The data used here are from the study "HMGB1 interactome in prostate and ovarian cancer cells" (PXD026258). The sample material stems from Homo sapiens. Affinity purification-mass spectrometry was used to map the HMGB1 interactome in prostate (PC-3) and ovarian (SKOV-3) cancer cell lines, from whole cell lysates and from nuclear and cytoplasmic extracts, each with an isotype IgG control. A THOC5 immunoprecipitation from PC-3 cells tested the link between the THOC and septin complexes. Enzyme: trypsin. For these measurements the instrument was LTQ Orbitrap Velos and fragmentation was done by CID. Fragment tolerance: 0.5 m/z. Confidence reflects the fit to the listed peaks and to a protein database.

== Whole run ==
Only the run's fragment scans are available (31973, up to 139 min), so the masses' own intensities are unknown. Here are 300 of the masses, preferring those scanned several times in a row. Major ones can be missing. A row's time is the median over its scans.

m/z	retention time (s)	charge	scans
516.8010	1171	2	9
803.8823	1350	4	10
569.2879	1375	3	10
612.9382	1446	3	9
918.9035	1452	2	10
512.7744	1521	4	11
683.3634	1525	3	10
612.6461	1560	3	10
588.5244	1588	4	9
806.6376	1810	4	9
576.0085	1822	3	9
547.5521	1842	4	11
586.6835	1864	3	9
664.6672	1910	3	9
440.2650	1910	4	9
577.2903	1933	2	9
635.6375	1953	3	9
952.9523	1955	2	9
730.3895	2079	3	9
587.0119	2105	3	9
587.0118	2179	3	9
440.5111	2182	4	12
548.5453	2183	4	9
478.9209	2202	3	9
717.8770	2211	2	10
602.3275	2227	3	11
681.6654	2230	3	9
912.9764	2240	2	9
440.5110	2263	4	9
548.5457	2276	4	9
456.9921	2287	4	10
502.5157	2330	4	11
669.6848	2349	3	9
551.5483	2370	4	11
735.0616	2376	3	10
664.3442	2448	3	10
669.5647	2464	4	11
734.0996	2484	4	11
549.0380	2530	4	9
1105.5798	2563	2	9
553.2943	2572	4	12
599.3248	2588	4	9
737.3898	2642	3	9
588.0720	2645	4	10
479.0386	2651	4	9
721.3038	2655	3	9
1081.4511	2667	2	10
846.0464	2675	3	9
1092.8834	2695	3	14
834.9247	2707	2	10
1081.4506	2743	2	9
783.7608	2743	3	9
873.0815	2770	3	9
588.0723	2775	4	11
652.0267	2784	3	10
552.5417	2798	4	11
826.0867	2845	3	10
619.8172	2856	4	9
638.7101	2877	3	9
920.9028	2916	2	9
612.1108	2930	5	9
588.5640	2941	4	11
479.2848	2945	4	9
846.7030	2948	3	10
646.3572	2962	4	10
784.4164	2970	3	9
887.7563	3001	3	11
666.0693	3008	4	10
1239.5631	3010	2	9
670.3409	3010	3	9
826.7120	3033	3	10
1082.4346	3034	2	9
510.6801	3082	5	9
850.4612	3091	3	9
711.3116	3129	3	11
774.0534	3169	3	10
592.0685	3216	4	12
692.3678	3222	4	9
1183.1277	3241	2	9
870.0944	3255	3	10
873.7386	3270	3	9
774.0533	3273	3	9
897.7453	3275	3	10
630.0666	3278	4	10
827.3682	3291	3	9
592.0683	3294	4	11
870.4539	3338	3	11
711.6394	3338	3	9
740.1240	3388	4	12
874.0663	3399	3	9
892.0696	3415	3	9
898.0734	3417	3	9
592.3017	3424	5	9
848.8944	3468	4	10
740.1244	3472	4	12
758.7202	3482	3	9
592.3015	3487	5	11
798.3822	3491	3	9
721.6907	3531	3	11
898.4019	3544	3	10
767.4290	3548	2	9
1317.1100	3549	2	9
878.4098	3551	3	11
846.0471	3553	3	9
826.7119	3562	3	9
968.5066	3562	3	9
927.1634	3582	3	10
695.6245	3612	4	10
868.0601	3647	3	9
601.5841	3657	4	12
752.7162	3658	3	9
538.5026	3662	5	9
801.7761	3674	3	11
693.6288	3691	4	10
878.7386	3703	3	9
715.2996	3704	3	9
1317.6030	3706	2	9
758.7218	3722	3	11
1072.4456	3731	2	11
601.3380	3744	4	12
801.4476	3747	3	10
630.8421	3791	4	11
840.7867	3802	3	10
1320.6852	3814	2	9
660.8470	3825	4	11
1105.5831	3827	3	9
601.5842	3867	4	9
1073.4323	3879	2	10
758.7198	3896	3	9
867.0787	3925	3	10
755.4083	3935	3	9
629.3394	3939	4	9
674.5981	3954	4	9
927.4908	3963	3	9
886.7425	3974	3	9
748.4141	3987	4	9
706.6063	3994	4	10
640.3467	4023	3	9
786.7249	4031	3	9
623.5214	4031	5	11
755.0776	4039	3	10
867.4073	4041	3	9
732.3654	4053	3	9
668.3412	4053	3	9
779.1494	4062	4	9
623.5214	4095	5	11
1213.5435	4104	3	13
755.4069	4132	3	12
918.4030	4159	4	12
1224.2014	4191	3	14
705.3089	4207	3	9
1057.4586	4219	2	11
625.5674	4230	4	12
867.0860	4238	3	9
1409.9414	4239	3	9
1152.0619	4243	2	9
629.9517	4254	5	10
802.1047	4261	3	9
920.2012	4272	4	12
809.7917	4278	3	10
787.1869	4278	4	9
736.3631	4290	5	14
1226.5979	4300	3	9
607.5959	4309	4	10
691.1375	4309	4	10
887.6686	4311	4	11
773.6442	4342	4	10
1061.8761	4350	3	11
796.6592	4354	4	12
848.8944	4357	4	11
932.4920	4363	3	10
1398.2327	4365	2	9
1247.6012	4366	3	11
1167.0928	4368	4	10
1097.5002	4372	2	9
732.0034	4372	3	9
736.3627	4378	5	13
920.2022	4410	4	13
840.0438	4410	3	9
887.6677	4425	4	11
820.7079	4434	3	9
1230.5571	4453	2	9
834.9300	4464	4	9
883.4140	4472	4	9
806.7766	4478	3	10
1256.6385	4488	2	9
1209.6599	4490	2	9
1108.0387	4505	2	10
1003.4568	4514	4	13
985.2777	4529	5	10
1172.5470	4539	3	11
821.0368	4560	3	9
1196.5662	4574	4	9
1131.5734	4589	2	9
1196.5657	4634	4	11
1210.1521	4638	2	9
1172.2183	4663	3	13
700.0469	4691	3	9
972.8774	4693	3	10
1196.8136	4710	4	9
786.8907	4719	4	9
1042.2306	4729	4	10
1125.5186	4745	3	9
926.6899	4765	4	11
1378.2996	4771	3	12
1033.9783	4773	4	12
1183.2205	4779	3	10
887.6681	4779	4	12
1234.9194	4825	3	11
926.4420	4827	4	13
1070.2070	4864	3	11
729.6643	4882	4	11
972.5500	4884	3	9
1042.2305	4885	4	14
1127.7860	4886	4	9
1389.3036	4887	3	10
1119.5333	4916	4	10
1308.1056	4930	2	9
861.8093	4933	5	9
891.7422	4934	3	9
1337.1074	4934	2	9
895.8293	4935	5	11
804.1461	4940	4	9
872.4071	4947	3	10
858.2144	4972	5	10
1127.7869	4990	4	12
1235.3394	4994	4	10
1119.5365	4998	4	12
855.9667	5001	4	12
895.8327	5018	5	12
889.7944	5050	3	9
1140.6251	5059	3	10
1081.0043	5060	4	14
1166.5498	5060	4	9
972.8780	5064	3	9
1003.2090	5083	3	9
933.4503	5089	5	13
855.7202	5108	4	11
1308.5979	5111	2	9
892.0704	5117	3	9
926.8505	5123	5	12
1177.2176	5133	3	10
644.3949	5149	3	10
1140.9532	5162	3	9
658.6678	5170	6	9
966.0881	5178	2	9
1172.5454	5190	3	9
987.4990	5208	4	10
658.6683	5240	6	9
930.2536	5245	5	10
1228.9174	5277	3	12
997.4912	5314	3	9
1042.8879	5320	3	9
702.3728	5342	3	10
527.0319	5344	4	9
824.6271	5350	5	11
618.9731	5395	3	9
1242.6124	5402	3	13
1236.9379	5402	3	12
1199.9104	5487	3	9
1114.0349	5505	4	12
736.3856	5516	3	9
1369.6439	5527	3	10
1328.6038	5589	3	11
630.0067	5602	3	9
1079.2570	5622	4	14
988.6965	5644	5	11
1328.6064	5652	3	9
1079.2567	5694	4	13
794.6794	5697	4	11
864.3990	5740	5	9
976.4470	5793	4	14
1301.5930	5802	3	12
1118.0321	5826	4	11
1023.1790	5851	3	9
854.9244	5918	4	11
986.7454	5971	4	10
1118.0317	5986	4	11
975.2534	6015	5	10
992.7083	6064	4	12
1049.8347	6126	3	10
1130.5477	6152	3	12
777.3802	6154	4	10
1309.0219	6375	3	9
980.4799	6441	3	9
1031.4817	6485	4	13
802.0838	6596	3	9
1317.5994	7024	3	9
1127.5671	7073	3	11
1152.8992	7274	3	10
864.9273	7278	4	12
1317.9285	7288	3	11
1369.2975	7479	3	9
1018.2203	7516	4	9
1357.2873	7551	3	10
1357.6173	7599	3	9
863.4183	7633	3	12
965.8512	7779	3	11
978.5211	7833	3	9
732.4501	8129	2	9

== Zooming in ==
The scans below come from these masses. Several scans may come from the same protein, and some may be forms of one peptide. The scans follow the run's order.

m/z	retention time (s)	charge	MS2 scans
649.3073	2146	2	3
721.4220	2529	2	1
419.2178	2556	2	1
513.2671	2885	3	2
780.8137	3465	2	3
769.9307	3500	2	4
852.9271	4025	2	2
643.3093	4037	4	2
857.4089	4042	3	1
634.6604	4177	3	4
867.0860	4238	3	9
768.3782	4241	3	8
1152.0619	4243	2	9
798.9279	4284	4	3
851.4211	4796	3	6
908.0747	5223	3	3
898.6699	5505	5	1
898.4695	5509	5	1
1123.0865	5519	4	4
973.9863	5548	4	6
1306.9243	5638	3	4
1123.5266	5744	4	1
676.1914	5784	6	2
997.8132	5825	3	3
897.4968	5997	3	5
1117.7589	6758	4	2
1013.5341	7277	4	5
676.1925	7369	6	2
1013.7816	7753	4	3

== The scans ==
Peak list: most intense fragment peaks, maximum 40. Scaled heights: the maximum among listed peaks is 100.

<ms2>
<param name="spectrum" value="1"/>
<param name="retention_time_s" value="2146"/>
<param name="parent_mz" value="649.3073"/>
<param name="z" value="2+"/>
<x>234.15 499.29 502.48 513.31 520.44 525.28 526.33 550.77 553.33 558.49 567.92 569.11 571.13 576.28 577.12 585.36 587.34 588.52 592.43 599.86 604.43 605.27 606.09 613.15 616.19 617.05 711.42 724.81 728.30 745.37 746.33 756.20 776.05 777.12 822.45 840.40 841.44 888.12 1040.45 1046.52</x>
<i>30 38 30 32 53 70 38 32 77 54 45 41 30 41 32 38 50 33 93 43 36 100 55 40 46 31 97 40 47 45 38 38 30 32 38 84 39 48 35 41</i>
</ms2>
Hits:
1) QEAEEWYKSK (99%)
Assigned peaks:
711.42 y5
840.40 y6
525.28 y4
587.34 b5
841.44 y6 iso1
585.36 y9^2
1040.45 y8
234.15 y2

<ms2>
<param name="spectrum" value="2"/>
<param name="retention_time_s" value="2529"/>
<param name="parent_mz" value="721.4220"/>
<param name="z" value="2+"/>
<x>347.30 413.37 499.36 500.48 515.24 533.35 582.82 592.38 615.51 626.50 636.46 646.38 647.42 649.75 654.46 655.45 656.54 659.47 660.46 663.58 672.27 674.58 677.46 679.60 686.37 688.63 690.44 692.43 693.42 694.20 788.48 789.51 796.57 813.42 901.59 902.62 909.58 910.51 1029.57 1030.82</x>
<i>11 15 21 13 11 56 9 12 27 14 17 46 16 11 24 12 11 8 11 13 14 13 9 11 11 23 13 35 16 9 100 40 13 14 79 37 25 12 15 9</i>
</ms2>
Hits:
1) VLAEKLAAIGEATR (99%)
Assigned peaks:
788.48 y8
901.59 y9
533.35 y5
646.38 y6
789.51 y8 iso1
902.62 y9 iso1
615.51 y12^2
909.58 b9
654.46 b6
636.46 b6-18
647.42 y6 iso1
1029.57 y10
413.37 b4
626.50 a6
796.57 b8
910.51 b9 iso1
655.45 b6 iso1
347.30 y3

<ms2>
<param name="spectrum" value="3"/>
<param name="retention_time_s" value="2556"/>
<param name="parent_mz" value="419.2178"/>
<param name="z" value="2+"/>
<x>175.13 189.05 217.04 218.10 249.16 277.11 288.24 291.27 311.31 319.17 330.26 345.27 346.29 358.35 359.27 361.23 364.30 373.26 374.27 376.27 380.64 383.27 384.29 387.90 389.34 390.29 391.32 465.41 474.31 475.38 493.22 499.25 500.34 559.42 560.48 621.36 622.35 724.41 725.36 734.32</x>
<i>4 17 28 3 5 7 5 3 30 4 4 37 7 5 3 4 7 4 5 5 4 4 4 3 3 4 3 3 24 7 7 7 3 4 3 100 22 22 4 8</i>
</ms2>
Hits:
1) LCFEGLR (90%)
Assigned peaks:
621.36 y5
345.27 y3
311.31 y5^2
217.04 b2
474.31 y4
622.35 y5 iso1
724.41 y6
189.05 a2
364.30 b3
493.22 b4
288.24 y2
175.13 y1
725.36 y6 iso1

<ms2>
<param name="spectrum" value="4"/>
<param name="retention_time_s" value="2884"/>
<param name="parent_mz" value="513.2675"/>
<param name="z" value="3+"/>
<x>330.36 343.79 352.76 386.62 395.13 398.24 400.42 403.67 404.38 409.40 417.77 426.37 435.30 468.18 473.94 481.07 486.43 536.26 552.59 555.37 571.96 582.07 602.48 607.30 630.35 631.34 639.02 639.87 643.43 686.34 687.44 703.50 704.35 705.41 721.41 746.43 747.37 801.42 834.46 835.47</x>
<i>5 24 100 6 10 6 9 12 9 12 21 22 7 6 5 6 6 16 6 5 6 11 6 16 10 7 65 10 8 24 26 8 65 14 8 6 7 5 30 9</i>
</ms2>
Hits:
1) MKLNISFPATGCQK (90%)
Assigned peaks:
352.76 y7^2
704.35 y7
834.46 b7
687.44 b6
686.34 y7-18
343.79 y7-18^2
426.37 y8^2
417.77 b7^2
607.30 y6
536.26 y5
705.41 y7 iso1
835.47 b7 iso1
435.30 y4
571.96 b11-18^2

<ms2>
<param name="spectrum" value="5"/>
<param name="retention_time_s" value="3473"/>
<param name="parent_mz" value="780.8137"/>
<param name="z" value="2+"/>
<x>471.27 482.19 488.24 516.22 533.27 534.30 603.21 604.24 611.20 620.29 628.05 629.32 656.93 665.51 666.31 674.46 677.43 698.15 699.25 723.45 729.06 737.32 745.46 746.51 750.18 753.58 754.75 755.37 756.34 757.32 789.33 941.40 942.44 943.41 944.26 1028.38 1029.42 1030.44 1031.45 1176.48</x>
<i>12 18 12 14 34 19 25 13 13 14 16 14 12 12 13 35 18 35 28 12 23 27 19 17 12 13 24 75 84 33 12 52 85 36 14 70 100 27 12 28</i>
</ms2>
Hits:
1) DVGNFSWGSECCTR (90%)
Assigned peaks:
755.37 y7
1028.38 y9
941.40 y8
698.15 y6
533.27 b5
737.32 y7-18
603.21 b6-17
482.19 y4
620.29 b6
516.22 b5-17
604.24 b6-17 iso1
611.20 y5
723.45 y13^2
471.27 y8^2
789.33 b7-17

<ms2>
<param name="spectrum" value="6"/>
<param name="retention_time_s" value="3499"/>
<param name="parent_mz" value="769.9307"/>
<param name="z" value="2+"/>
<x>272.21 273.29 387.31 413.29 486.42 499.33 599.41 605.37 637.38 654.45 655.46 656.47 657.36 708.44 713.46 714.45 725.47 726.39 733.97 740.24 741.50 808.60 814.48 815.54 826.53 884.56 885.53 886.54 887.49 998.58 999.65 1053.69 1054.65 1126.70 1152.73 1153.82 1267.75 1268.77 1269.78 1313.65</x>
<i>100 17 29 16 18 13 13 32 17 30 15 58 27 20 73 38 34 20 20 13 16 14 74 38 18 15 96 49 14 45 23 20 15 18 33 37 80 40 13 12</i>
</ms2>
Hits:
1) LLDAQLATGGIVDPR (99%)
Assigned peaks:
272.21 y2
885.53 y9
1267.75 b13
814.48 y8
713.46 y7
656.47 y6
886.54 y9 iso1
998.58 y10
1268.77 b13 iso1
815.54 y8 iso1
714.45 y7 iso1
725.47 b7
1152.73 b12
654.45 b6
387.31 y3
657.36 y6 iso1
999.65 y10 iso1
708.44 b7-17
1053.69 b11
726.39 b7 iso1
826.53 b8
1126.70 y11
486.42 y4
637.38 b6-17
413.29 b4
655.46 b6 iso1
1054.65 b11 iso1
808.60 b8-18
599.41 y5

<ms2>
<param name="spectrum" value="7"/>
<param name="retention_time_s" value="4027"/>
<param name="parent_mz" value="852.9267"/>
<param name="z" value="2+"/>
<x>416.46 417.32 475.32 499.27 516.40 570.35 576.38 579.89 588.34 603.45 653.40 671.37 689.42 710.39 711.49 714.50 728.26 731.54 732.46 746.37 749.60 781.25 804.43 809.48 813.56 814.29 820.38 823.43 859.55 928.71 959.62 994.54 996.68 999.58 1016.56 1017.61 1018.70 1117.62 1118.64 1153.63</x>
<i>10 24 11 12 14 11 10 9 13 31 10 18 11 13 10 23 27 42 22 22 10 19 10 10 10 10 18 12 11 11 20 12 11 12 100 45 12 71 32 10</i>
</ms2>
Hits:
1) EICELTGIDQSVLER (90%)
Assigned peaks:
1016.56 y9
1117.62 y10
1017.61 y9 iso1
731.54 y6
1118.64 y10 iso1
603.45 y5
417.32 y3
714.50 y6-17
746.37 b7
732.46 y6 iso1
959.62 y8
671.37 b6-18
516.40 y4
588.34 b5
999.58 y9-17
689.42 b6
570.35 b5-18
475.32 b4
859.55 b8

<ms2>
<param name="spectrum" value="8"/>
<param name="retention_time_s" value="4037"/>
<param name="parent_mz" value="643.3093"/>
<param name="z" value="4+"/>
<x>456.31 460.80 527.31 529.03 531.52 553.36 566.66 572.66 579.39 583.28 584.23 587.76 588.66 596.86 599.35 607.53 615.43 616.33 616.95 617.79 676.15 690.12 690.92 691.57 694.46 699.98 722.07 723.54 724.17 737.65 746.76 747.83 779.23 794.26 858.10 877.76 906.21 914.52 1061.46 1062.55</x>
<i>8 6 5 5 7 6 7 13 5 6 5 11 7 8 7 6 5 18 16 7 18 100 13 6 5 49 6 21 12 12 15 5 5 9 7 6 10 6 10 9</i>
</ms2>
Hits:
1) EGSEAASKGDFLFSSDHLIEMATK (99%)
Assigned peaks:
690.12 y12^2
699.98 y19^3
723.54 y20^3
616.33 y11^2
676.15 y18^3
746.76 y13^2
587.76 b12-18^2
1061.46 b11-18 or b20^2
906.21 y16^2
596.86 b12^2
579.39 y5

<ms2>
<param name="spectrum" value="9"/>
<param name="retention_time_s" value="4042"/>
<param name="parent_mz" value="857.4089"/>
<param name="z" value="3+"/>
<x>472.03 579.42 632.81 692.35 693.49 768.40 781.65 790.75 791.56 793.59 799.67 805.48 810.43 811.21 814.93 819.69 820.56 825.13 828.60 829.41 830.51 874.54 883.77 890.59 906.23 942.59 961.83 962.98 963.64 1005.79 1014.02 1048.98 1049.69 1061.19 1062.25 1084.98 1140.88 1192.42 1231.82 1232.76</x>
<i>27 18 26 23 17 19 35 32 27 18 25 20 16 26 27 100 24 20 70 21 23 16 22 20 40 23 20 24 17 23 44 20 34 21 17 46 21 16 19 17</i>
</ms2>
Hits:
1) EGSEAASKGDFLFSSDHLIEMATK (90%)
Assigned peaks:
819.69 y14^2
1084.98 y20^2
906.23 y16^2
814.93 b16^2
472.03 y8^2
942.59 y8
692.35 y6
883.77 b17^2
1061.19 b20^2
805.48 y7
1048.98 y19^2
1231.82 y11
579.42 y5
1232.76 y11 iso1
1192.42 b12 or y22^2
874.54 b17-18^2

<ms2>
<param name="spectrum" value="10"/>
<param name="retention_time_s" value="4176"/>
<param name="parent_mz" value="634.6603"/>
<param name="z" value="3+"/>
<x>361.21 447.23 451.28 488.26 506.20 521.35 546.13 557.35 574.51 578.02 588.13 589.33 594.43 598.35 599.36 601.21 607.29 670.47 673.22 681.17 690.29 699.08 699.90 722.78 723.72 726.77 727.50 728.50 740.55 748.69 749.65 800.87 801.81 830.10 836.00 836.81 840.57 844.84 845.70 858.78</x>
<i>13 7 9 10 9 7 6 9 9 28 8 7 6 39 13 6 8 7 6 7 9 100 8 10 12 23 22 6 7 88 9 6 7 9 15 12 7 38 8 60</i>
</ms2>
Hits:
1) ADGYVLEGKELEFYLR (99%)
Assigned peaks:
699.08 y11^2
748.69 y12^2
858.78 y14^2
598.35 y4
578.02 y9^2
726.77 b13^2
727.50 y5
599.36 y4 iso1
488.26 b5-18
830.10 y13^2
451.28 y3
506.20 b5
840.57 y6
728.50 y5 iso1

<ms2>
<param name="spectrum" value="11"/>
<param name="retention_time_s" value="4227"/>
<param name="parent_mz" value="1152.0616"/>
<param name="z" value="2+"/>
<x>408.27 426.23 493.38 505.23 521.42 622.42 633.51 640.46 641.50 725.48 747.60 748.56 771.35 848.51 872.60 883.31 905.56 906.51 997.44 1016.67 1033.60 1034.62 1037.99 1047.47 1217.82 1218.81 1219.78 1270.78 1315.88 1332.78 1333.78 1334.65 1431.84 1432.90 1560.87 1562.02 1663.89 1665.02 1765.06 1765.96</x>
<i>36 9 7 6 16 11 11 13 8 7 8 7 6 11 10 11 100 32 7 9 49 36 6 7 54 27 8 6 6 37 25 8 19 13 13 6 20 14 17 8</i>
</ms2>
Hits:
1) [-17.0265]-QVQSLTCEVDALKGTNESLER (90%)
Assigned peaks:
905.56 y8
1217.82 y11
1033.60 y9
1332.78 y12
408.27 b4-18
1034.62 y9 iso1
906.51 y8 iso1
1218.81 y11 iso1
1333.78 y12 iso1
1663.89 y15
1431.84 y13
1765.06 y16
521.42 b5-18
1665.02 y15 iso1
1560.87 y14
1432.90 y13 iso1
640.46 b6
622.42 b6-18
883.31 y16^2
633.51 y5
848.51 y7
872.60 b8
1016.67 y9-17
426.23 b4
1765.96 y16 iso1
747.60 y6
1047.47 y19^2
725.48 b7-18
1315.88 y12-17
1562.02 y14 iso1
1270.78 b12
1037.99 y19-18^2

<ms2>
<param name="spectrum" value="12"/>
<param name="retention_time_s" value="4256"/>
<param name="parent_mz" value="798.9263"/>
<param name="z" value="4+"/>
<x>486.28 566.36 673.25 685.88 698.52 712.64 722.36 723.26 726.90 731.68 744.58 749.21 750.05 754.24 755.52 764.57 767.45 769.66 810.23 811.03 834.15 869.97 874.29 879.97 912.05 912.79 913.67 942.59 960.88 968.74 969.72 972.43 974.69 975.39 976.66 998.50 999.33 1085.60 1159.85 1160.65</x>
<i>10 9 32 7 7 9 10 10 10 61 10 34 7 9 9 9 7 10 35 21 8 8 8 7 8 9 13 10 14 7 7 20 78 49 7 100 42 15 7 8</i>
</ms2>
Hits:
1) TVAPSTCSKPTCPPPELLGGPSVFIFPPKPK (90%)
Assigned peaks:
998.50 y29^3
974.69 y28^3
673.25 y19^3
972.43 b10
960.88 y18^2
566.36 y5
912.05 y17^2 or b18^2

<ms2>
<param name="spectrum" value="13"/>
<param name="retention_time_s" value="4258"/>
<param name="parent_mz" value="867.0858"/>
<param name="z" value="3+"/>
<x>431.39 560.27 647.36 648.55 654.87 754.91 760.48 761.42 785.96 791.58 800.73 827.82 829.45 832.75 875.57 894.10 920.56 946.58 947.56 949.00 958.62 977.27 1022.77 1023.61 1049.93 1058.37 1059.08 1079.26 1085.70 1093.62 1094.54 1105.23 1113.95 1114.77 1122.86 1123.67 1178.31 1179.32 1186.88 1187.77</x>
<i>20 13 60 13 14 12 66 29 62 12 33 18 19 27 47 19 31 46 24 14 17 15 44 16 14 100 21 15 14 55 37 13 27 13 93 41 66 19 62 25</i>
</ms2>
Hits:
1) NLQEAEEWYKSKFADLSEAANR (99%)
Assigned peaks:
1058.37 y18^2
1122.86 y19^2
760.48 y7
1186.88 y20^2
647.36 y6
1093.62 y10
875.57 y8
946.58 y9
1022.77 y17^2
1094.54 y10 iso1
800.73 y14^2
920.56 b15^2
761.42 y7 iso1
947.56 y9 iso1
431.39 y4
829.45 y21^3
827.82 b13^2
977.27 b16^2
654.87 y12^2
648.55 y6 iso1
560.27 y5
791.58 y14-18^2 or y20^3

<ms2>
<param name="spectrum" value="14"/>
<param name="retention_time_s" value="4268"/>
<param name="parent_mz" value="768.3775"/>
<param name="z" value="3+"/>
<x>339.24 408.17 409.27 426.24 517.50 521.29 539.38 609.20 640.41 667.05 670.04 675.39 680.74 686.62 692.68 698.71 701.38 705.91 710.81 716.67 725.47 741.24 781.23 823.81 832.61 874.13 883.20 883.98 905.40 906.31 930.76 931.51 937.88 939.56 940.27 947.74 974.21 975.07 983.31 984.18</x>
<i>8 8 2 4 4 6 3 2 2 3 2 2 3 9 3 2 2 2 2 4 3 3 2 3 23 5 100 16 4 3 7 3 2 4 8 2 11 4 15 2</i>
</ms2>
The same neutral mass as scan 11, at another charge. Shared peaks include scan 11's b4, y8 and y16^2.
Hits:
1) [-17.0265]-QVQSLTCEVDALKGTNESLER (90%)
Assigned peaks:
883.20 y16^2
832.61 y15^2
983.31 y18^2
974.21 y18-18^2
408.17 b4-18
339.24 b3
716.67 y13^2
905.40 y8
426.24 b4
939.56 y17^2
517.50 y9^2
667.05 y12^2
906.31 y8 iso1
539.38 b5
409.27 b4-18 iso1

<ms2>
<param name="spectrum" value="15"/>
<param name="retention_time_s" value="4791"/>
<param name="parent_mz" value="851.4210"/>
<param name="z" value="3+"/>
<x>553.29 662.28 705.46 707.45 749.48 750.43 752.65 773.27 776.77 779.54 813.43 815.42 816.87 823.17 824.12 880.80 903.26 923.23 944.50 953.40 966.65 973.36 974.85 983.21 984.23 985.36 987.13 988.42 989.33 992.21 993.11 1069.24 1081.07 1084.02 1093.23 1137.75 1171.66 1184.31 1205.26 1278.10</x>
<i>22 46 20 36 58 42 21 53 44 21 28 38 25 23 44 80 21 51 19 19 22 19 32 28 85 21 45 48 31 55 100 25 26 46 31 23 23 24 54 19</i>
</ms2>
Hits: unidentified

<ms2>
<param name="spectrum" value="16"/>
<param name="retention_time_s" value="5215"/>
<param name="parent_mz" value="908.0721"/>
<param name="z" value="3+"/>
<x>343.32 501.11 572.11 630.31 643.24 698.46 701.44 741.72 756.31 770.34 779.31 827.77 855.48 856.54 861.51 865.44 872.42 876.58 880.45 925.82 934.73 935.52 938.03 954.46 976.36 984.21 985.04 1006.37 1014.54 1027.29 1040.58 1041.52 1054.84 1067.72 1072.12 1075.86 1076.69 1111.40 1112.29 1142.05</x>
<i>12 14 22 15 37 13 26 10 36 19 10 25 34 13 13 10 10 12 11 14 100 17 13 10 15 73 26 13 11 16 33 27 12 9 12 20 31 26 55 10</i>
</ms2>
Hits:
1) [+42.0106]-DDDIAALVVDNGSGMCKAGFAGDDAPR (90%)
Assigned peaks:
934.73 y19^2
984.21 y20^2
643.24 b6
756.31 b7
855.48 b8
1040.58 y21^2
701.44 y7
1111.40 y23^2
827.77 y17^2
572.11 b5
1075.86 y22^2 or b22^2
770.34 y16^2
976.36 y10
630.31 y6
501.11 b4
856.54 b8 iso1
698.46 y14^2
938.03 b19^2
343.32 y3
954.46 b9
779.31 y24^3
741.72 y15^2 or y23^3

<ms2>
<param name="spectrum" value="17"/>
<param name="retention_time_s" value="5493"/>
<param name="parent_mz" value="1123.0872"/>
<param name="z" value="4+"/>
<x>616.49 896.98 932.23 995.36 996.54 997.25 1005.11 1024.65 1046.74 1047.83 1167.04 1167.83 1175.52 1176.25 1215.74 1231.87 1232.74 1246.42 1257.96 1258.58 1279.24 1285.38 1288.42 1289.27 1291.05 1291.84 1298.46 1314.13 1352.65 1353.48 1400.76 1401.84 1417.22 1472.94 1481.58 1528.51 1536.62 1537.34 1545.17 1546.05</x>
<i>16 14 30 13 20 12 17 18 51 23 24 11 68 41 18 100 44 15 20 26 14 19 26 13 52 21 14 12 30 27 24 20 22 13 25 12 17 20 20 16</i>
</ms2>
Hits:
1) LLQLKSEEMQTVQQEQLLQETQALQ[+0.9840]QSFLSEKDSLLQR (15%)
2) LLQLKSEEMQTVQQEQLLQETQALQQ[+0.9840]SFLSEKDSLLQR (15%)
3) LLQLKSEEMQTVQQEQLLQETQALQQSFLSEKDSLLQR with an M+1 precursor (15%)
4) LLQLKSEEMQTVQQEQLLQETQ[+0.9840]ALQQSFLSEKDSLLQR (15%)
Assigned peaks (top candidate):
1231.87 y21^2
1175.52 y20^2
1352.65 y23^2
1481.58 y25^2
1400.76 b12
1417.22 y24^2
1401.84 b12 iso1
996.54 y17^2
1545.17 y26^2
616.49 y5
896.98 y15^2
1314.13 b22^2

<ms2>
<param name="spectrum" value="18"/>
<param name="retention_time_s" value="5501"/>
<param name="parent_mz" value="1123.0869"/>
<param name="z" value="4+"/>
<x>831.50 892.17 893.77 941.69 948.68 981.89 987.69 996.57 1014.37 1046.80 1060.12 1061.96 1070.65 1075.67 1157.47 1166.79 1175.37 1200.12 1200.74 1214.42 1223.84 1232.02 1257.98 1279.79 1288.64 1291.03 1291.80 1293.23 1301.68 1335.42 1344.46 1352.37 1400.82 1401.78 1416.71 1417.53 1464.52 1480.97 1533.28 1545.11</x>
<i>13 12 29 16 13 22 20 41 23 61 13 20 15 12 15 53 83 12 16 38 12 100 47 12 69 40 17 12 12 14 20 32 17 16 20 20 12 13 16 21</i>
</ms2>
Hits:
1) LLQLKSEEMQTVQQEQLLQETQALQQSFLSEKDSLLQR with an M+1 precursor (45%)
2) LLQLKSEEMQTVQQEQLLQETQ[+0.9840]ALQQSFLSEKDSLLQR (10%)
3) LLQLKSEEMQTVQQEQLLQETQALQ[+0.9840]QSFLSEKDSLLQR (10%)
4) LLQLKSEEMQTVQQEQLLQETQALQQ[+0.9840]SFLSEKDSLLQR (10%)
Assigned peaks (top candidate):
1232.02 y21^2
1175.37 y20^2
1288.64 y22^2
1046.80 y18^2
1352.37 y23^2
893.77 b15^2
1014.37 b17^2
1545.11 y26^2
1416.71 y24^2
1400.82 b12
1401.78 b12 iso1
1200.74 b10
941.69 b8
1070.65 b18^2
1480.97 y25^2
1075.67 y9
1301.68 b11

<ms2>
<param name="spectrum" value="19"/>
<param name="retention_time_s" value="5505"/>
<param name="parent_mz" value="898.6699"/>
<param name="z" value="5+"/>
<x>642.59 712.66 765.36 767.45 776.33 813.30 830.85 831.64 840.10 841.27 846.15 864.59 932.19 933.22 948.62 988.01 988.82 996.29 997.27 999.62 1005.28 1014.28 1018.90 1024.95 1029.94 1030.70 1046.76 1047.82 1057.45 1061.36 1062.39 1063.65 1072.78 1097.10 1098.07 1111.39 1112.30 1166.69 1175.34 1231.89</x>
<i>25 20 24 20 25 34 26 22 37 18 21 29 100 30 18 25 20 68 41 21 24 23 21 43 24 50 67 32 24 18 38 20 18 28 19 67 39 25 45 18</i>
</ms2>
Hits:
1) LLQ[+0.9840]LKSEEMQTVQQEQLLQETQALQQSFLSEKDSLLQR (10%)
2) LLQLKSEEMQ[+0.9840]TVQQEQLLQETQALQQSFLSEKDSLLQR (10%)
3) LLQLKSEEMQTVQ[+0.9840]QEQLLQETQALQQSFLSEKDSLLQR (10%)
4) LLQLKSEEMQTVQQEQLLQETQALQQSFLSEKDSLLQR with an M+1 precursor (10%)
Assigned peaks (top candidate):
932.19 y16^2
996.29 y17^2
1111.39 y19^2
1046.76 y18^2
1175.34 y20^2
840.10 y14^2
813.30 b7
1097.10 y28^3
765.36 b13^2
1231.89 y21^2

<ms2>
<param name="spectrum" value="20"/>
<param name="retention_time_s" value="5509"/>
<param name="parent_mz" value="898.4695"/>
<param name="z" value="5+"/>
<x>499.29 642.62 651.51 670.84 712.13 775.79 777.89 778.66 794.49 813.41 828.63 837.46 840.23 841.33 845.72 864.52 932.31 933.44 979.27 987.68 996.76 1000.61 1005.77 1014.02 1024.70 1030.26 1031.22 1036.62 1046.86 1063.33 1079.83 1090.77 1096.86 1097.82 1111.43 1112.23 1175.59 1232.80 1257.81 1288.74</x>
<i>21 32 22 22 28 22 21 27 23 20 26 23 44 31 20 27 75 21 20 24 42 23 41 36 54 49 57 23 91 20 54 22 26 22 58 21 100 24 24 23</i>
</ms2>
Hits:
1) LLQLKSEEMQTVQQEQLLQETQALQQSFLSEKDSLLQR (90%)
Assigned peaks:
1175.59 y20^2
1046.86 y18^2
932.31 y16^2
1111.43 y19^2
1030.26 y26^3
840.23 y14^2
1014.02 b17^2
712.13 y12^2
987.68 y25^3
794.49 b7-18
651.51 b11^2
1063.33 y27^3

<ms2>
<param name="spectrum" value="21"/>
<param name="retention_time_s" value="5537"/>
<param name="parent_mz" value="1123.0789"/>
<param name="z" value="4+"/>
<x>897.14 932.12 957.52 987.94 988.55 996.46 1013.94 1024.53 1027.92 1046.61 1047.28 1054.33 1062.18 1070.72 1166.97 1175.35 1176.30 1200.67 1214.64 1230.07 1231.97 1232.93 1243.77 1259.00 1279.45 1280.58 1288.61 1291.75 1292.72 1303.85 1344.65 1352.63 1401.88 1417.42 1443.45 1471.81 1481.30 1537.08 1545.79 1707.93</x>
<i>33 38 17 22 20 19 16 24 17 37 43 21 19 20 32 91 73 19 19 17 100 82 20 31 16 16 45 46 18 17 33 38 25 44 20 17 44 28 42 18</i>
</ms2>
Hits:
1) LLQLKSEEMQTVQQEQLLQETQ[+0.9840]ALQQSFLSEKDSLLQR (20%)
2) LLQLKSEEMQTVQQEQLLQETQALQQ[+0.9840]SFLSEKDSLLQR (20%)
3) LLQLKSEEMQTVQQEQLLQETQALQ[+0.9840]QSFLSEKDSLLQR (20%)
4) LLQLKSEEMQTVQQEQLLQ[+0.9840]ETQALQQSFLSEKDSLLQR (15%)
Assigned peaks (top candidate):
1231.97 y21^2
1175.35 y20^2
1288.61 y22^2
1481.30 y25^2
1417.42 y24^2
1047.28 y18^2
932.12 y16^2
1352.63 y23^2
1070.72 b18^2
988.55 y8
1200.67 b10
996.46 y17^2
1707.93 b29^2
957.52 b16^2
1013.94 b17^2

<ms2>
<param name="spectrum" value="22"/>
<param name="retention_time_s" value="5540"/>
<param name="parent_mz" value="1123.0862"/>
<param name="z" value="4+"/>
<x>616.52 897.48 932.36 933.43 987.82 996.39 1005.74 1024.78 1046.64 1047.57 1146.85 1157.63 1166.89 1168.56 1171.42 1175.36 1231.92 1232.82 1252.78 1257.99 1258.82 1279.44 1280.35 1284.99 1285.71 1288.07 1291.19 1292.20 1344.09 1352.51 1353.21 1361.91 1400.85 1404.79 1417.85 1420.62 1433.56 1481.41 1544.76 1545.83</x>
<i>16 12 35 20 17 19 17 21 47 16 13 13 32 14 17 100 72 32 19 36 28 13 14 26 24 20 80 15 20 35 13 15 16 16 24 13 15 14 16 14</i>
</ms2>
Hits:
1) LLQLKSEEMQTVQQEQLLQETQALQQSFLSEKDSLLQR with an M+1 precursor (45%)
2) LLQLKSEEMQ[+0.9840]TVQQEQLLQETQALQQSFLSEKDSLLQR (5%)
3) LLQ[+0.9840]LKSEEMQTVQQEQLLQETQALQQSFLSEKDSLLQR (5%)
4) LLQLKSEEMQTVQQ[+0.9840]EQLLQETQALQQSFLSEKDSLLQR (5%)
Assigned peaks (top candidate):
1175.36 y20^2
1231.92 y21^2
1046.64 y18^2
1352.51 y23^2
932.36 y16^2
1288.07 y22^2
987.82 y25^3
1404.79 y12-18
1400.85 b12
1544.76 y26^2
616.52 y5

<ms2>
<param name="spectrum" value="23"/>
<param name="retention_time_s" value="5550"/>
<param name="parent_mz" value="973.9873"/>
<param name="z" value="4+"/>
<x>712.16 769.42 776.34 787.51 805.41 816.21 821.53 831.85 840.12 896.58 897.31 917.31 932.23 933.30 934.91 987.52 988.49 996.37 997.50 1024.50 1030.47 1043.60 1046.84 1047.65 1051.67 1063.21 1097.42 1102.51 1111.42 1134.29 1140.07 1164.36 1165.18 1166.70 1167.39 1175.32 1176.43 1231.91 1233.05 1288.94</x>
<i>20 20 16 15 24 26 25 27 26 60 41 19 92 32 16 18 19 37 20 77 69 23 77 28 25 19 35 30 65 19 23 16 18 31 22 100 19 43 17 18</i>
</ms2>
Relative to scan 20, this peptide measures about 595.39 Da lighter. Recurring here: scan 20's y12^2, y14^2, y16^2, y18^2, y19^2, y20^2 and y26^3.
Hits:
1) SEEMQTVQQEQLLQETQALQQSFLSEKDSLLQR (90%)
Assigned peaks:
1175.32 y20^2
932.23 y16^2
1046.84 y18^2
1030.47 y26^3
1111.42 y19^2
896.58 y15^2
1231.91 y21^2
996.37 y17^2
840.12 y14^2
1051.67 b18^2
805.41 b7
712.16 y12^2
988.49 y8

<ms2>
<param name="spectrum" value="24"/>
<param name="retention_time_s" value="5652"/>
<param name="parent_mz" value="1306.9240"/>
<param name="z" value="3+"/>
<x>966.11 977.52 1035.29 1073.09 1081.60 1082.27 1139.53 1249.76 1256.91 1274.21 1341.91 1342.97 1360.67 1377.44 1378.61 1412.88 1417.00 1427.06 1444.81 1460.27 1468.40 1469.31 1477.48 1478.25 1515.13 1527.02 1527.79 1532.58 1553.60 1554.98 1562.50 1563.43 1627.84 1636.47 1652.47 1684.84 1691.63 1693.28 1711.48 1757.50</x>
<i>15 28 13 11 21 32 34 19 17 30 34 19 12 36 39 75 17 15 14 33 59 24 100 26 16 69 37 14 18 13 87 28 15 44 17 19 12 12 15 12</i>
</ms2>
Hits:
1) EM[+15.9949]EENFAVEAANYQDTIGRLQDEIQNMKEEMAR (90%)
Assigned peaks:
1477.48 y25^2
1562.50 y27^2
1412.88 y24^2
1527.02 y26^2
1378.61 y11
1377.44 y23^2
1139.53 y19^2
1341.91 y22^2
977.52 b17-18^2
1081.60 y18^2
1249.76 y10
1693.28 y29^2
1360.67 y11-18
1757.50 y30^2 or b15

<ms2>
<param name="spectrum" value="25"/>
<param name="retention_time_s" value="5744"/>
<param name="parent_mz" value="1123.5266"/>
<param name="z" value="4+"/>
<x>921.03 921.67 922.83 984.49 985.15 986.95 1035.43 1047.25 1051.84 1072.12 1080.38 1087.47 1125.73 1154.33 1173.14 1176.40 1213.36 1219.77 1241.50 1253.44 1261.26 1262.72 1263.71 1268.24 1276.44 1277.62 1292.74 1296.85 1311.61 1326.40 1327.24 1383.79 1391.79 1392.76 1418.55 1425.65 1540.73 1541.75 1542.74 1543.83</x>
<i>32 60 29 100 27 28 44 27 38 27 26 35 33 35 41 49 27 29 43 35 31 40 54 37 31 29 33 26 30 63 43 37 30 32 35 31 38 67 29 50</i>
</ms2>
Hits:
1) GYFDEEMNRVLADPSDDTKGFFDPNTHENLTYLQLLER with an M+1 precursor (70%)
2) GYFDEEMN[+0.9840]RVLADPSDDTKGFFDPNTHENLTYLQLLER (5%)
3) GYFDEEMNRVLADPSDDTKGFFDPN[+0.9840]THENLTYLQLLER (5%)
Assigned peaks (top candidate):
984.49 y25^3
1326.40 y22^2
1035.43 y8
1241.50 b10
1262.72 y10
1540.73 b13
1383.79 y23^2
1268.24 b22^2
1154.33 y19^2
1392.76 y11 iso1
1425.65 b12
1391.79 y11

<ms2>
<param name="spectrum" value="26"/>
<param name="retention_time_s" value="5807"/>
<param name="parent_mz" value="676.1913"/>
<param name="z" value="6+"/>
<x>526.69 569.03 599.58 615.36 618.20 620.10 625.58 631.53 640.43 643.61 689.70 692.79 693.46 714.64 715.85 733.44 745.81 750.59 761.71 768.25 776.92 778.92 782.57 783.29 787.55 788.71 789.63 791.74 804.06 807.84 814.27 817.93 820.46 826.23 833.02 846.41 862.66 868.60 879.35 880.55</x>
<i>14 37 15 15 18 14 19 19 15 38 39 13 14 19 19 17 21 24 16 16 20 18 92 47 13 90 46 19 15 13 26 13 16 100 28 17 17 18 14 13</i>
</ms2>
Hits: unidentified

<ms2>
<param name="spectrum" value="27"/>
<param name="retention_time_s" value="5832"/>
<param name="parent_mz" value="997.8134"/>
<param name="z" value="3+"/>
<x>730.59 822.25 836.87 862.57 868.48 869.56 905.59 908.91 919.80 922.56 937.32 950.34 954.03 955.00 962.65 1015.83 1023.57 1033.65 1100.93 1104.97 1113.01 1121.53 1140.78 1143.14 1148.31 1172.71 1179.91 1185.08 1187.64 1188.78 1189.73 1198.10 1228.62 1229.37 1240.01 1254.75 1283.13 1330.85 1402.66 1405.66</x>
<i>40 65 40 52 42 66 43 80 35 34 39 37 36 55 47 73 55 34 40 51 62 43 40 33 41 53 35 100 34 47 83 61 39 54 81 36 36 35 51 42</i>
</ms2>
Hits: not identified

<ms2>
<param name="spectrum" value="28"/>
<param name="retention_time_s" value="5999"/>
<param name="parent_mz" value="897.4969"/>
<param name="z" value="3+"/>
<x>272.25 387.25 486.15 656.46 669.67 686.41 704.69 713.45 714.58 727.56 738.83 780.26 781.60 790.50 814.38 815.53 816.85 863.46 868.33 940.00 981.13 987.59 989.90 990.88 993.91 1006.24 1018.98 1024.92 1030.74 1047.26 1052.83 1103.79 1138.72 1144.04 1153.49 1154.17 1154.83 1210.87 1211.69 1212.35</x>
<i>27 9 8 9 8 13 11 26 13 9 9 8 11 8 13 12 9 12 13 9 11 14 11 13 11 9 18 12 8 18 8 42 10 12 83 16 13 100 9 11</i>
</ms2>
Relative to scan 6, this peptide measures about 1151.62 Da heavier. Shared peaks include scan 6's y2, y3, y4, y6 and y8.
Hits:
1) ELIPTEEALRLLDAQLATGGIVDPR (90%)
Assigned peaks:
272.25 y2
713.45 y7 or y14^2
814.38 y8
989.90 b18^2
656.46 y6
387.25 y3
940.00 y18^2
486.15 y4

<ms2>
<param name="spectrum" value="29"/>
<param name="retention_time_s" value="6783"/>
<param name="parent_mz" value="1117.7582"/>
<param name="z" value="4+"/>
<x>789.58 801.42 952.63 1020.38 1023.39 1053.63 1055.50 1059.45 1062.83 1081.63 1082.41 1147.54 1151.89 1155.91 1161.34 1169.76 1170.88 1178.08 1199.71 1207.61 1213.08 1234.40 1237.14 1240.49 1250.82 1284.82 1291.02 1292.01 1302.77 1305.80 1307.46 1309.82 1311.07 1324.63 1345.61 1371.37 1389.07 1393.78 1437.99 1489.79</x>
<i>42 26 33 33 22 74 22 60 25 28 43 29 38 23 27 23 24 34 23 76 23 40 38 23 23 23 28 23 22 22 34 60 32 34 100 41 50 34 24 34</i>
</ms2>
Hits:
1) GLFDEEMNEILTDPSDDTKGFFDPNTEENLTYLQLMER with an M+1 precursor (15%)
2) GLFDEEMNEILTDPSDDTKGFFDPNTEEN[+0.9840]LTYLQLMER (15%)
3) GLFDEEMNEILTDPSDDTKGFFDPN[+0.9840]TEENLTYLQLMER (10%)
4) GLFDEEMN[+0.9840]EILTDPSDDTKGFFDPNTEENLTYLQLMER (10%)
Assigned peaks (top candidate):
1053.63 y8
1389.07 y23^2
789.58 y6
1178.08 b21^2 or y30^3
1489.79 b13-18
952.63 y7
1302.77 y33^3

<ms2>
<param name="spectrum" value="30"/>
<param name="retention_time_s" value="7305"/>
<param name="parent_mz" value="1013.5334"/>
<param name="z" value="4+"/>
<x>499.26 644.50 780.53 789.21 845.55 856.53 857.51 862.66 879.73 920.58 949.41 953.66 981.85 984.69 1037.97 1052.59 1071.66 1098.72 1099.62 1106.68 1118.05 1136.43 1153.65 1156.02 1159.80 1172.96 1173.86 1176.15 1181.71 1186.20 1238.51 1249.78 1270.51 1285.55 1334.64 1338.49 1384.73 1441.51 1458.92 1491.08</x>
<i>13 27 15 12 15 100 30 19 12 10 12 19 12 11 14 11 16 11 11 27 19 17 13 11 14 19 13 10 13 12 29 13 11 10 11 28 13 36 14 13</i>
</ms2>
Hits:
1) KLHEEEIQELQAQIQEQHVQIDVDVSKPDLTAALR (99%)
Assigned peaks:
856.53 y8
1441.51 b24^2
857.51 y8 iso1
1238.51 y22^2
644.50 y6
1106.68 b18^2
1118.05 y20^2
1136.43 b9
1071.66 y10
845.55 b14^2
1037.97 b17^2
1249.78 b10
1181.71 y21^2
1384.73 y13
1491.08 b25^2
1153.65 y11-17
789.21 b13^2
984.69 y9
1156.02 b19^2
1334.64 b22^2
1285.55 y12
920.58 y17^2

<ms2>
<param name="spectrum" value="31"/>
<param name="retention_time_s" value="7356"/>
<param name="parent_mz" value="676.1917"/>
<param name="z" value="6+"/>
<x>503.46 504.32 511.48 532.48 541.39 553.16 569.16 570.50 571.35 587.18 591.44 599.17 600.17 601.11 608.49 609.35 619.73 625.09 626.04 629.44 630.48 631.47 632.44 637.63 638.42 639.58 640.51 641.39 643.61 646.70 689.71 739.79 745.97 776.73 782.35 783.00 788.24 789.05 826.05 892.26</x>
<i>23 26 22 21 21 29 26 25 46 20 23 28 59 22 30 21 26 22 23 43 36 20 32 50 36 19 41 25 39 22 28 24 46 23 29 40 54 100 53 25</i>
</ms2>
Hits: no peptide assigned

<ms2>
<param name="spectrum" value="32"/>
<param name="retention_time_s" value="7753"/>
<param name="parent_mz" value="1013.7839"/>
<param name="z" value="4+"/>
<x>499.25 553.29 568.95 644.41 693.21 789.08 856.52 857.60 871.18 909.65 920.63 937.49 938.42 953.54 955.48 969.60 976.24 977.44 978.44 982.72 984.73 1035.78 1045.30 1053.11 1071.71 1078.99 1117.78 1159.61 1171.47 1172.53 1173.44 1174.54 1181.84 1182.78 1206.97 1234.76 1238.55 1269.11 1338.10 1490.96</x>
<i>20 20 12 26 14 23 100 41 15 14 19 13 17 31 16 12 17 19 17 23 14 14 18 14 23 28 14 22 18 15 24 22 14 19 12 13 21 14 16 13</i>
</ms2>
Hits:
1) KLHEEEIQELQAQIQEQHVQIDVDVSKPDLTAALR with an M+1 precursor (90%)
Assigned peaks:
856.52 y8
857.60 y8 iso1
644.41 y6
789.08 b13^2
1071.71 y10
1238.55 y22^2
920.63 y17^2
1338.10 y24^2
871.18 y16^2
693.21 y13^2
1117.78 y20^2
1181.84 y21^2
1053.11 y19^2
909.65 b15^2
984.73 y9
1490.96 b25^2
568.95 b9^2

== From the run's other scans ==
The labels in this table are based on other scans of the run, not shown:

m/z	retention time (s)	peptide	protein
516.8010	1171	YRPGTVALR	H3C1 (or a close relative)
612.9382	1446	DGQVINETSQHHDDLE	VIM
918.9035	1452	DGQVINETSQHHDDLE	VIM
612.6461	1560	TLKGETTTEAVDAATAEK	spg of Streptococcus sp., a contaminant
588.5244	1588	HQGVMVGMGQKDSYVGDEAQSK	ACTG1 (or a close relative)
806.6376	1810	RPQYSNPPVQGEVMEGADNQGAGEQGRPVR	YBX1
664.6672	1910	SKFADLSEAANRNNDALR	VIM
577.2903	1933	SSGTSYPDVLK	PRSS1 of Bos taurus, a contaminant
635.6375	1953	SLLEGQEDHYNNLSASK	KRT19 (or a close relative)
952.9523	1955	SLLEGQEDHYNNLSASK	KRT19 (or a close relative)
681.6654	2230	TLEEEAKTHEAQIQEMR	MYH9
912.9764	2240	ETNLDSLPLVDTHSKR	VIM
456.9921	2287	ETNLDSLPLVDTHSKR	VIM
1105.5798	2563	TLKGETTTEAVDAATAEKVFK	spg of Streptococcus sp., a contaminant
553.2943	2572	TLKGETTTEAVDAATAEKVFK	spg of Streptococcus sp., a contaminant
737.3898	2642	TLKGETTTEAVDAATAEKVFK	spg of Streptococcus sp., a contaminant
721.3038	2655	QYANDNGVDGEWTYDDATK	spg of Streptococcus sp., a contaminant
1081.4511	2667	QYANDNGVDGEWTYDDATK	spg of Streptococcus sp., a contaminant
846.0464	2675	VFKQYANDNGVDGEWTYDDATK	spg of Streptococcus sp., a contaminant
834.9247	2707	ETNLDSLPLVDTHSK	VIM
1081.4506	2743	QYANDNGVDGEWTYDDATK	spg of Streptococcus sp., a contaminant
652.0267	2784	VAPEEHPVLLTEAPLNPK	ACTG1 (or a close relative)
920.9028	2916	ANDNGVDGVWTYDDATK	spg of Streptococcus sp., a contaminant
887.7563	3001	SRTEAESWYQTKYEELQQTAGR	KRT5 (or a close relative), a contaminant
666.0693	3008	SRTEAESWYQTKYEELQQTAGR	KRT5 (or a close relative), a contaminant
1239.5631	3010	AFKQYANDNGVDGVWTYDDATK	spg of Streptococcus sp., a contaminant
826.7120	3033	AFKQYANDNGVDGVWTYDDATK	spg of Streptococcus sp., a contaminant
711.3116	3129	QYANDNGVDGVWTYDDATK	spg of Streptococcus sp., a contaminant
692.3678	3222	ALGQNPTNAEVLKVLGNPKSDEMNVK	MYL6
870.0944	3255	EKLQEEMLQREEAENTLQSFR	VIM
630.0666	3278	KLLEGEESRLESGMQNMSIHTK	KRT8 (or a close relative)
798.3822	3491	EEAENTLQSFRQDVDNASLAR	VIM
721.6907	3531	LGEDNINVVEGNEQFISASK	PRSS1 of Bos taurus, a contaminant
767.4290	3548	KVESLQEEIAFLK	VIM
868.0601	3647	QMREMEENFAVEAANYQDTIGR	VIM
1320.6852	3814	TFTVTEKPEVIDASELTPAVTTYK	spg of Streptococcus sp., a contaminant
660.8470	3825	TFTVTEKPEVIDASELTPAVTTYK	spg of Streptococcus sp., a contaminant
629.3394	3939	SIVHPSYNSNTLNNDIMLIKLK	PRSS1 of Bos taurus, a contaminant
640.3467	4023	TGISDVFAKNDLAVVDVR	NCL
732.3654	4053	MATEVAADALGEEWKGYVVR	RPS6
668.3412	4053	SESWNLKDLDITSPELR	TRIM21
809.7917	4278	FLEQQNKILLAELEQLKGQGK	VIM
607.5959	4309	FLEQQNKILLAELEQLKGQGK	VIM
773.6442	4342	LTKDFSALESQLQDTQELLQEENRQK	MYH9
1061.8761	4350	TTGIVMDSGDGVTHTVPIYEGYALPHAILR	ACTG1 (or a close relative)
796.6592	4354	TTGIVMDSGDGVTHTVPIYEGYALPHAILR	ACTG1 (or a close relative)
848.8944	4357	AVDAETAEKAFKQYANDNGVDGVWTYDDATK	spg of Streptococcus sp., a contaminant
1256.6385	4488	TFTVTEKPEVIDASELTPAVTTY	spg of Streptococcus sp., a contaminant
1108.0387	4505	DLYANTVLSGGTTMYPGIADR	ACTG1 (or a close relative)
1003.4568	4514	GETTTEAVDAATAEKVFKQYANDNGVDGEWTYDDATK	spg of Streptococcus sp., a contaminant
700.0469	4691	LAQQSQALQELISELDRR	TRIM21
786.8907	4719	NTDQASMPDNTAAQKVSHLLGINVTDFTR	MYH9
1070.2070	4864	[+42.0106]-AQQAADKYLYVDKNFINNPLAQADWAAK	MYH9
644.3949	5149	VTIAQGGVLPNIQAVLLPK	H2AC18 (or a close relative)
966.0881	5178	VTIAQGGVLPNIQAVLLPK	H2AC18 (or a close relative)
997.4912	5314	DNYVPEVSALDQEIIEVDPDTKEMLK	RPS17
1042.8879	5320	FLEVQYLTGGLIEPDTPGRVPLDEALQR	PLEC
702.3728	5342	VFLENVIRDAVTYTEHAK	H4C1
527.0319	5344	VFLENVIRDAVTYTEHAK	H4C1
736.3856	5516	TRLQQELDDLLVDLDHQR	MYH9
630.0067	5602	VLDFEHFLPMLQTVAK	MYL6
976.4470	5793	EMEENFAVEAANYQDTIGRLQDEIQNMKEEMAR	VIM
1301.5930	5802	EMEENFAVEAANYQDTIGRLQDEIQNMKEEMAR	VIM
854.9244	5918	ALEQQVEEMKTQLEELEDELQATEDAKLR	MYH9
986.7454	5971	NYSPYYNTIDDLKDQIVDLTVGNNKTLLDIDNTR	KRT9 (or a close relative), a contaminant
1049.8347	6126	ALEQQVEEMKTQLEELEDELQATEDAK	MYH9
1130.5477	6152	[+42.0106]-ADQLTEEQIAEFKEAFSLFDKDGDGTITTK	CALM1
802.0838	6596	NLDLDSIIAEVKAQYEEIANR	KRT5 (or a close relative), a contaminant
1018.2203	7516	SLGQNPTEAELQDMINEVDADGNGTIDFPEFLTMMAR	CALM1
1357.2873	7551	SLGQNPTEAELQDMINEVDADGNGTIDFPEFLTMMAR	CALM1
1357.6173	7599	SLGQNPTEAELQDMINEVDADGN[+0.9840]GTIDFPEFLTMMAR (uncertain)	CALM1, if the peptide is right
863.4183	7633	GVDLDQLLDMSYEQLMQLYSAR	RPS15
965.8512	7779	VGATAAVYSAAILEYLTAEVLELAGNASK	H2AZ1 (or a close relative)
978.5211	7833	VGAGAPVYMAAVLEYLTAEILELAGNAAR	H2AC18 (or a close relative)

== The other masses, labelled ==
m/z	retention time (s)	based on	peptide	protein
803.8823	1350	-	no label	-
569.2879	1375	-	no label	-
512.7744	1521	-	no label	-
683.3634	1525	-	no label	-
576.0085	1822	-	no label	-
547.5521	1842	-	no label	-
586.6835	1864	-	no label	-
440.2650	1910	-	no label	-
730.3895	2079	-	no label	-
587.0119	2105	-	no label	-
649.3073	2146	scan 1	QEAEEWYKSK	VIM (or a close relative)
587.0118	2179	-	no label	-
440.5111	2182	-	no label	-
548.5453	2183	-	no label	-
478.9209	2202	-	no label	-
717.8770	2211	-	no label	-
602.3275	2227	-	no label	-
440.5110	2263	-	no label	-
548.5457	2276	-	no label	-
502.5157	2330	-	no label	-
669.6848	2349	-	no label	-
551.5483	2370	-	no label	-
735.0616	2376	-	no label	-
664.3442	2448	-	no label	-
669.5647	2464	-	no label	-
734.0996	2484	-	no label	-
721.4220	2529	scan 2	VLAEKLAAIGEATR	PLEC
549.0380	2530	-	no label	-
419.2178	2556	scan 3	LCFEGLR	PLEC
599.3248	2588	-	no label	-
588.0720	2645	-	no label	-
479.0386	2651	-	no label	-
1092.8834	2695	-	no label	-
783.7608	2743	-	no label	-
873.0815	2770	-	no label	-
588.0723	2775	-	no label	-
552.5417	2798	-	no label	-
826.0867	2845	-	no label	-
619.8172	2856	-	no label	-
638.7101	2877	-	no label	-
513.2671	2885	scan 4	MKLNISFPATGCQK	RPS6
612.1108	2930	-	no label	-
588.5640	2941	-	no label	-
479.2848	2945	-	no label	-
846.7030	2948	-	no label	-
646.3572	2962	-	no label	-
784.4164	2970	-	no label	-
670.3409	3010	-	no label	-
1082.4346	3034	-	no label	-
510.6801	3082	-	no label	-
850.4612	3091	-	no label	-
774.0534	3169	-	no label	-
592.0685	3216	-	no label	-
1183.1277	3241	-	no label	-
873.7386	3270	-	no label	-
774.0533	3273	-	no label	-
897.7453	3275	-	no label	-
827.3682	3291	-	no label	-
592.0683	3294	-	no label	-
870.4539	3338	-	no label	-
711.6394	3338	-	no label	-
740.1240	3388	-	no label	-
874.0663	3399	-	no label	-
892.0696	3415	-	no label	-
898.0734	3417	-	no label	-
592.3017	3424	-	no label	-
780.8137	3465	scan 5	DVGNFSWGSECCTR	RPS8
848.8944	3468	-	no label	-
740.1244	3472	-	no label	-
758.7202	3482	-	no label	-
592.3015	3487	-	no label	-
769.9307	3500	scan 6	LLDAQLATGGIVDPR	PLEC
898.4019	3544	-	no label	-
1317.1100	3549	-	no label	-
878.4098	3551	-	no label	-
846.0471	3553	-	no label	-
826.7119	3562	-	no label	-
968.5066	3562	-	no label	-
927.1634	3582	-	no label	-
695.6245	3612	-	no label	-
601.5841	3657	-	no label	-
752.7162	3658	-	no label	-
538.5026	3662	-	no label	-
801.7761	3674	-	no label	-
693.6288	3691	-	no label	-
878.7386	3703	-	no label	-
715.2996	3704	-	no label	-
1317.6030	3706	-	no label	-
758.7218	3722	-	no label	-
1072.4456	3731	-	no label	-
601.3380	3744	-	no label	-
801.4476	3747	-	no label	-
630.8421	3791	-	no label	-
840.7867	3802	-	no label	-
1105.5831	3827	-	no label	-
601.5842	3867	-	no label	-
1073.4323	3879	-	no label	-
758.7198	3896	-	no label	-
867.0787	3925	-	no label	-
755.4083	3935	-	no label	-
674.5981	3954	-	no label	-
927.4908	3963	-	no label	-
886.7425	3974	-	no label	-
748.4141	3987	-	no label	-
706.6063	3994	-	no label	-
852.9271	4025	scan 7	EICELTGIDQSVLER	MYO1B
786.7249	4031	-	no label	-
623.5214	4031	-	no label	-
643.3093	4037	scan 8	EGSEAASKGDFLFSSDHLIEMATK	MYO1B
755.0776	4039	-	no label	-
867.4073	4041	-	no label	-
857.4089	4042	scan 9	EGSEAASKGDFLFSSDHLIEMATK	MYO1B
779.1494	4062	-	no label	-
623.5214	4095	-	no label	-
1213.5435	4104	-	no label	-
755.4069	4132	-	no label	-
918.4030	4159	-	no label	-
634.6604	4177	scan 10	ADGYVLEGKELEFYLR	RPS8
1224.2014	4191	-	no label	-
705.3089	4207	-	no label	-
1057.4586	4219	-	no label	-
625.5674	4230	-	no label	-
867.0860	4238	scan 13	NLQEAEEWYKSKFADLSEAANR	VIM
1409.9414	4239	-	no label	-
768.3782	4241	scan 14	[-17.0265]-QVQSLTCEVDALKGTNESLER	VIM
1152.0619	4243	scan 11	[-17.0265]-QVQSLTCEVDALKGTNESLER	VIM
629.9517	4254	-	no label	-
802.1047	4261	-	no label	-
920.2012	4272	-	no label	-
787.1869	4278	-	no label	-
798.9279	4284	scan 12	TVAPSTCSKPTCPPPELLGGPSVFIFPPKPK	-
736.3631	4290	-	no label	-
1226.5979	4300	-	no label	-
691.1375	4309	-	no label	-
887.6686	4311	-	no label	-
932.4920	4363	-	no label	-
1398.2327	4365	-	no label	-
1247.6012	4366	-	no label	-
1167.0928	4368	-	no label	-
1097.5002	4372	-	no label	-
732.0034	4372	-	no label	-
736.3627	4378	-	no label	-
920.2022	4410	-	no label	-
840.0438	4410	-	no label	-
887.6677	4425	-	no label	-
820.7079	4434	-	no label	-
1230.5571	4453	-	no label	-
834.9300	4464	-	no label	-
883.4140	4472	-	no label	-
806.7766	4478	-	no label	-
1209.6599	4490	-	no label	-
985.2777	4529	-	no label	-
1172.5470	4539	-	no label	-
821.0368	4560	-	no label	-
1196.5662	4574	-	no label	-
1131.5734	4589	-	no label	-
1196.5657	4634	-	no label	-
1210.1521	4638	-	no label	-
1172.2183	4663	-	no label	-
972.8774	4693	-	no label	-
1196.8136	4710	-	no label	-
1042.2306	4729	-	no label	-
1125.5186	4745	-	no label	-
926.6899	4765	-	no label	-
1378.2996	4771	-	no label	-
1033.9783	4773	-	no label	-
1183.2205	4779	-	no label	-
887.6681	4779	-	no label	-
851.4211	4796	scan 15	no label	-
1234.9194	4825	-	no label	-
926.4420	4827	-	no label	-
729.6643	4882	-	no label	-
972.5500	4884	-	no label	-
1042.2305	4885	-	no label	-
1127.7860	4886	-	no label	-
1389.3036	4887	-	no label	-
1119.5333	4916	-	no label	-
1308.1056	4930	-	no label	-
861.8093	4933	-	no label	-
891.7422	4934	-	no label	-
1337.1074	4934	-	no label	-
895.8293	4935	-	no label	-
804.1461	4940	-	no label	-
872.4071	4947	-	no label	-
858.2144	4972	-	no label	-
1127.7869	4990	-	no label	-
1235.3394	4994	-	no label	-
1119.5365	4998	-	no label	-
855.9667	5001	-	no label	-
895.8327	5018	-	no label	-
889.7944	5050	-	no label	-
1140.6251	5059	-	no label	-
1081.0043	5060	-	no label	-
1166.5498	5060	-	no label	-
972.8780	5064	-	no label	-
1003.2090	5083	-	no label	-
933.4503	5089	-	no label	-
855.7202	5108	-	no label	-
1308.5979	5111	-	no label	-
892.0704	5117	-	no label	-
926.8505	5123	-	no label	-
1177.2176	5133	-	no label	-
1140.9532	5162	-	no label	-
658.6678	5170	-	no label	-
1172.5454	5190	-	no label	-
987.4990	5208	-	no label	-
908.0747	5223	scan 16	[+42.0106]-DDDIAALVVDNGSGMCKAGFAGDDAPR	ACTB
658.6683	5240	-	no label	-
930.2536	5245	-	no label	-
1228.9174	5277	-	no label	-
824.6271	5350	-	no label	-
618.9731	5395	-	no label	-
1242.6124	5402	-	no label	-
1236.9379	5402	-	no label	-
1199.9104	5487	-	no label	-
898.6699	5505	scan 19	LLQ[+0.9840]LKSEEMQTVQQEQLLQETQALQQSFLSEKDSLLQR (only a guess)	PLEC, if the peptide is right
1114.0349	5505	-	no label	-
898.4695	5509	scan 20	LLQLKSEEMQTVQQEQLLQETQALQQSFLSEKDSLLQR	PLEC
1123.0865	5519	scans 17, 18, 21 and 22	LLQLKSEEMQTVQQEQLLQETQALQQSFLSEKDSLLQR with an M+1 precursor (only a guess)	PLEC, if the peptide is right
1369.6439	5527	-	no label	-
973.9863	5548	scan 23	SEEMQTVQQEQLLQETQALQQSFLSEKDSLLQR	PLEC
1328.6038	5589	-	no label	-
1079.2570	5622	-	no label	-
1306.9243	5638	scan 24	EM[+15.9949]EENFAVEAANYQDTIGRLQDEIQNMKEEMAR	VIM
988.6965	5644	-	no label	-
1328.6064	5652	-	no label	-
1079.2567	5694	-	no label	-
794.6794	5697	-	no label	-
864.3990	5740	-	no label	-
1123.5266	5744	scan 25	GYFDEEMNRVLADPSDDTKGFFDPNTHENLTYLQLLER with an M+1 precursor (uncertain)	PLEC, if the peptide is right
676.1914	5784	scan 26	no label	-
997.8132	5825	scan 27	no label	-
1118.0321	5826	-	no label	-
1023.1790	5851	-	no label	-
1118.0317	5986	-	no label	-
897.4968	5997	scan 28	ELIPTEEALRLLDAQLATGGIVDPR	PLEC
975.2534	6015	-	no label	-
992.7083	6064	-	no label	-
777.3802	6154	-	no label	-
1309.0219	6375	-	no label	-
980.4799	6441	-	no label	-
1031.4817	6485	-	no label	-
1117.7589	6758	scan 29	GLFDEEMNEILTDPSDDTKGFFDPNTEENLTYLQLMER with an M+1 precursor (only a guess)	PLEC, if the peptide is right
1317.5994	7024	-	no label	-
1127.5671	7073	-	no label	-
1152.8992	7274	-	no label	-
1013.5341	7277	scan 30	KLHEEEIQELQAQIQEQHVQIDVDVSKPDLTAALR	VIM
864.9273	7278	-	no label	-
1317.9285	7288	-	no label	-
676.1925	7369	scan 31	no label	-
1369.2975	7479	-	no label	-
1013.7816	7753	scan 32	KLHEEEIQELQAQIQEQHVQIDVDVSKPDLTAALR with an M+1 precursor	VIM
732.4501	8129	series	likely a PEG-type polymer or detergent, in a series 44.026 Da apart in neutral mass	-

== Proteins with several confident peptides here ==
- Scans 1, 11, 13, 14, 24, 30 and 32: 5 peptides of Vimentin (VIM, P08670). These scans cover residues 236-270, 283-304, 322-342 and 346-378 of its 466 residues. 1 of the peptides could also come from a close relative.
- Scans 2, 3, 6, 20, 23 and 28: 6 peptides of Plectin (PLEC, Q15149). These scans cover residues 1971-1984, 2605-2642, 3109-3115 and 3926-3950 of its 4684 residues. Scans 17, 18, 19, 21, 22, 25 and 29 may belong here too.
- Scans 5 and 10: 2 peptides of Small ribosomal subunit protein eS8 (RPS8, P62241). These scans cover residues 61-74 and 185-200 of its 208 residues.
- Scans 7, 8 and 9: 2 peptides of Unconventional myosin-Ib (MYO1B, O43795). These scans cover residues 308-322 and 1053-1076 of its 1136 residues.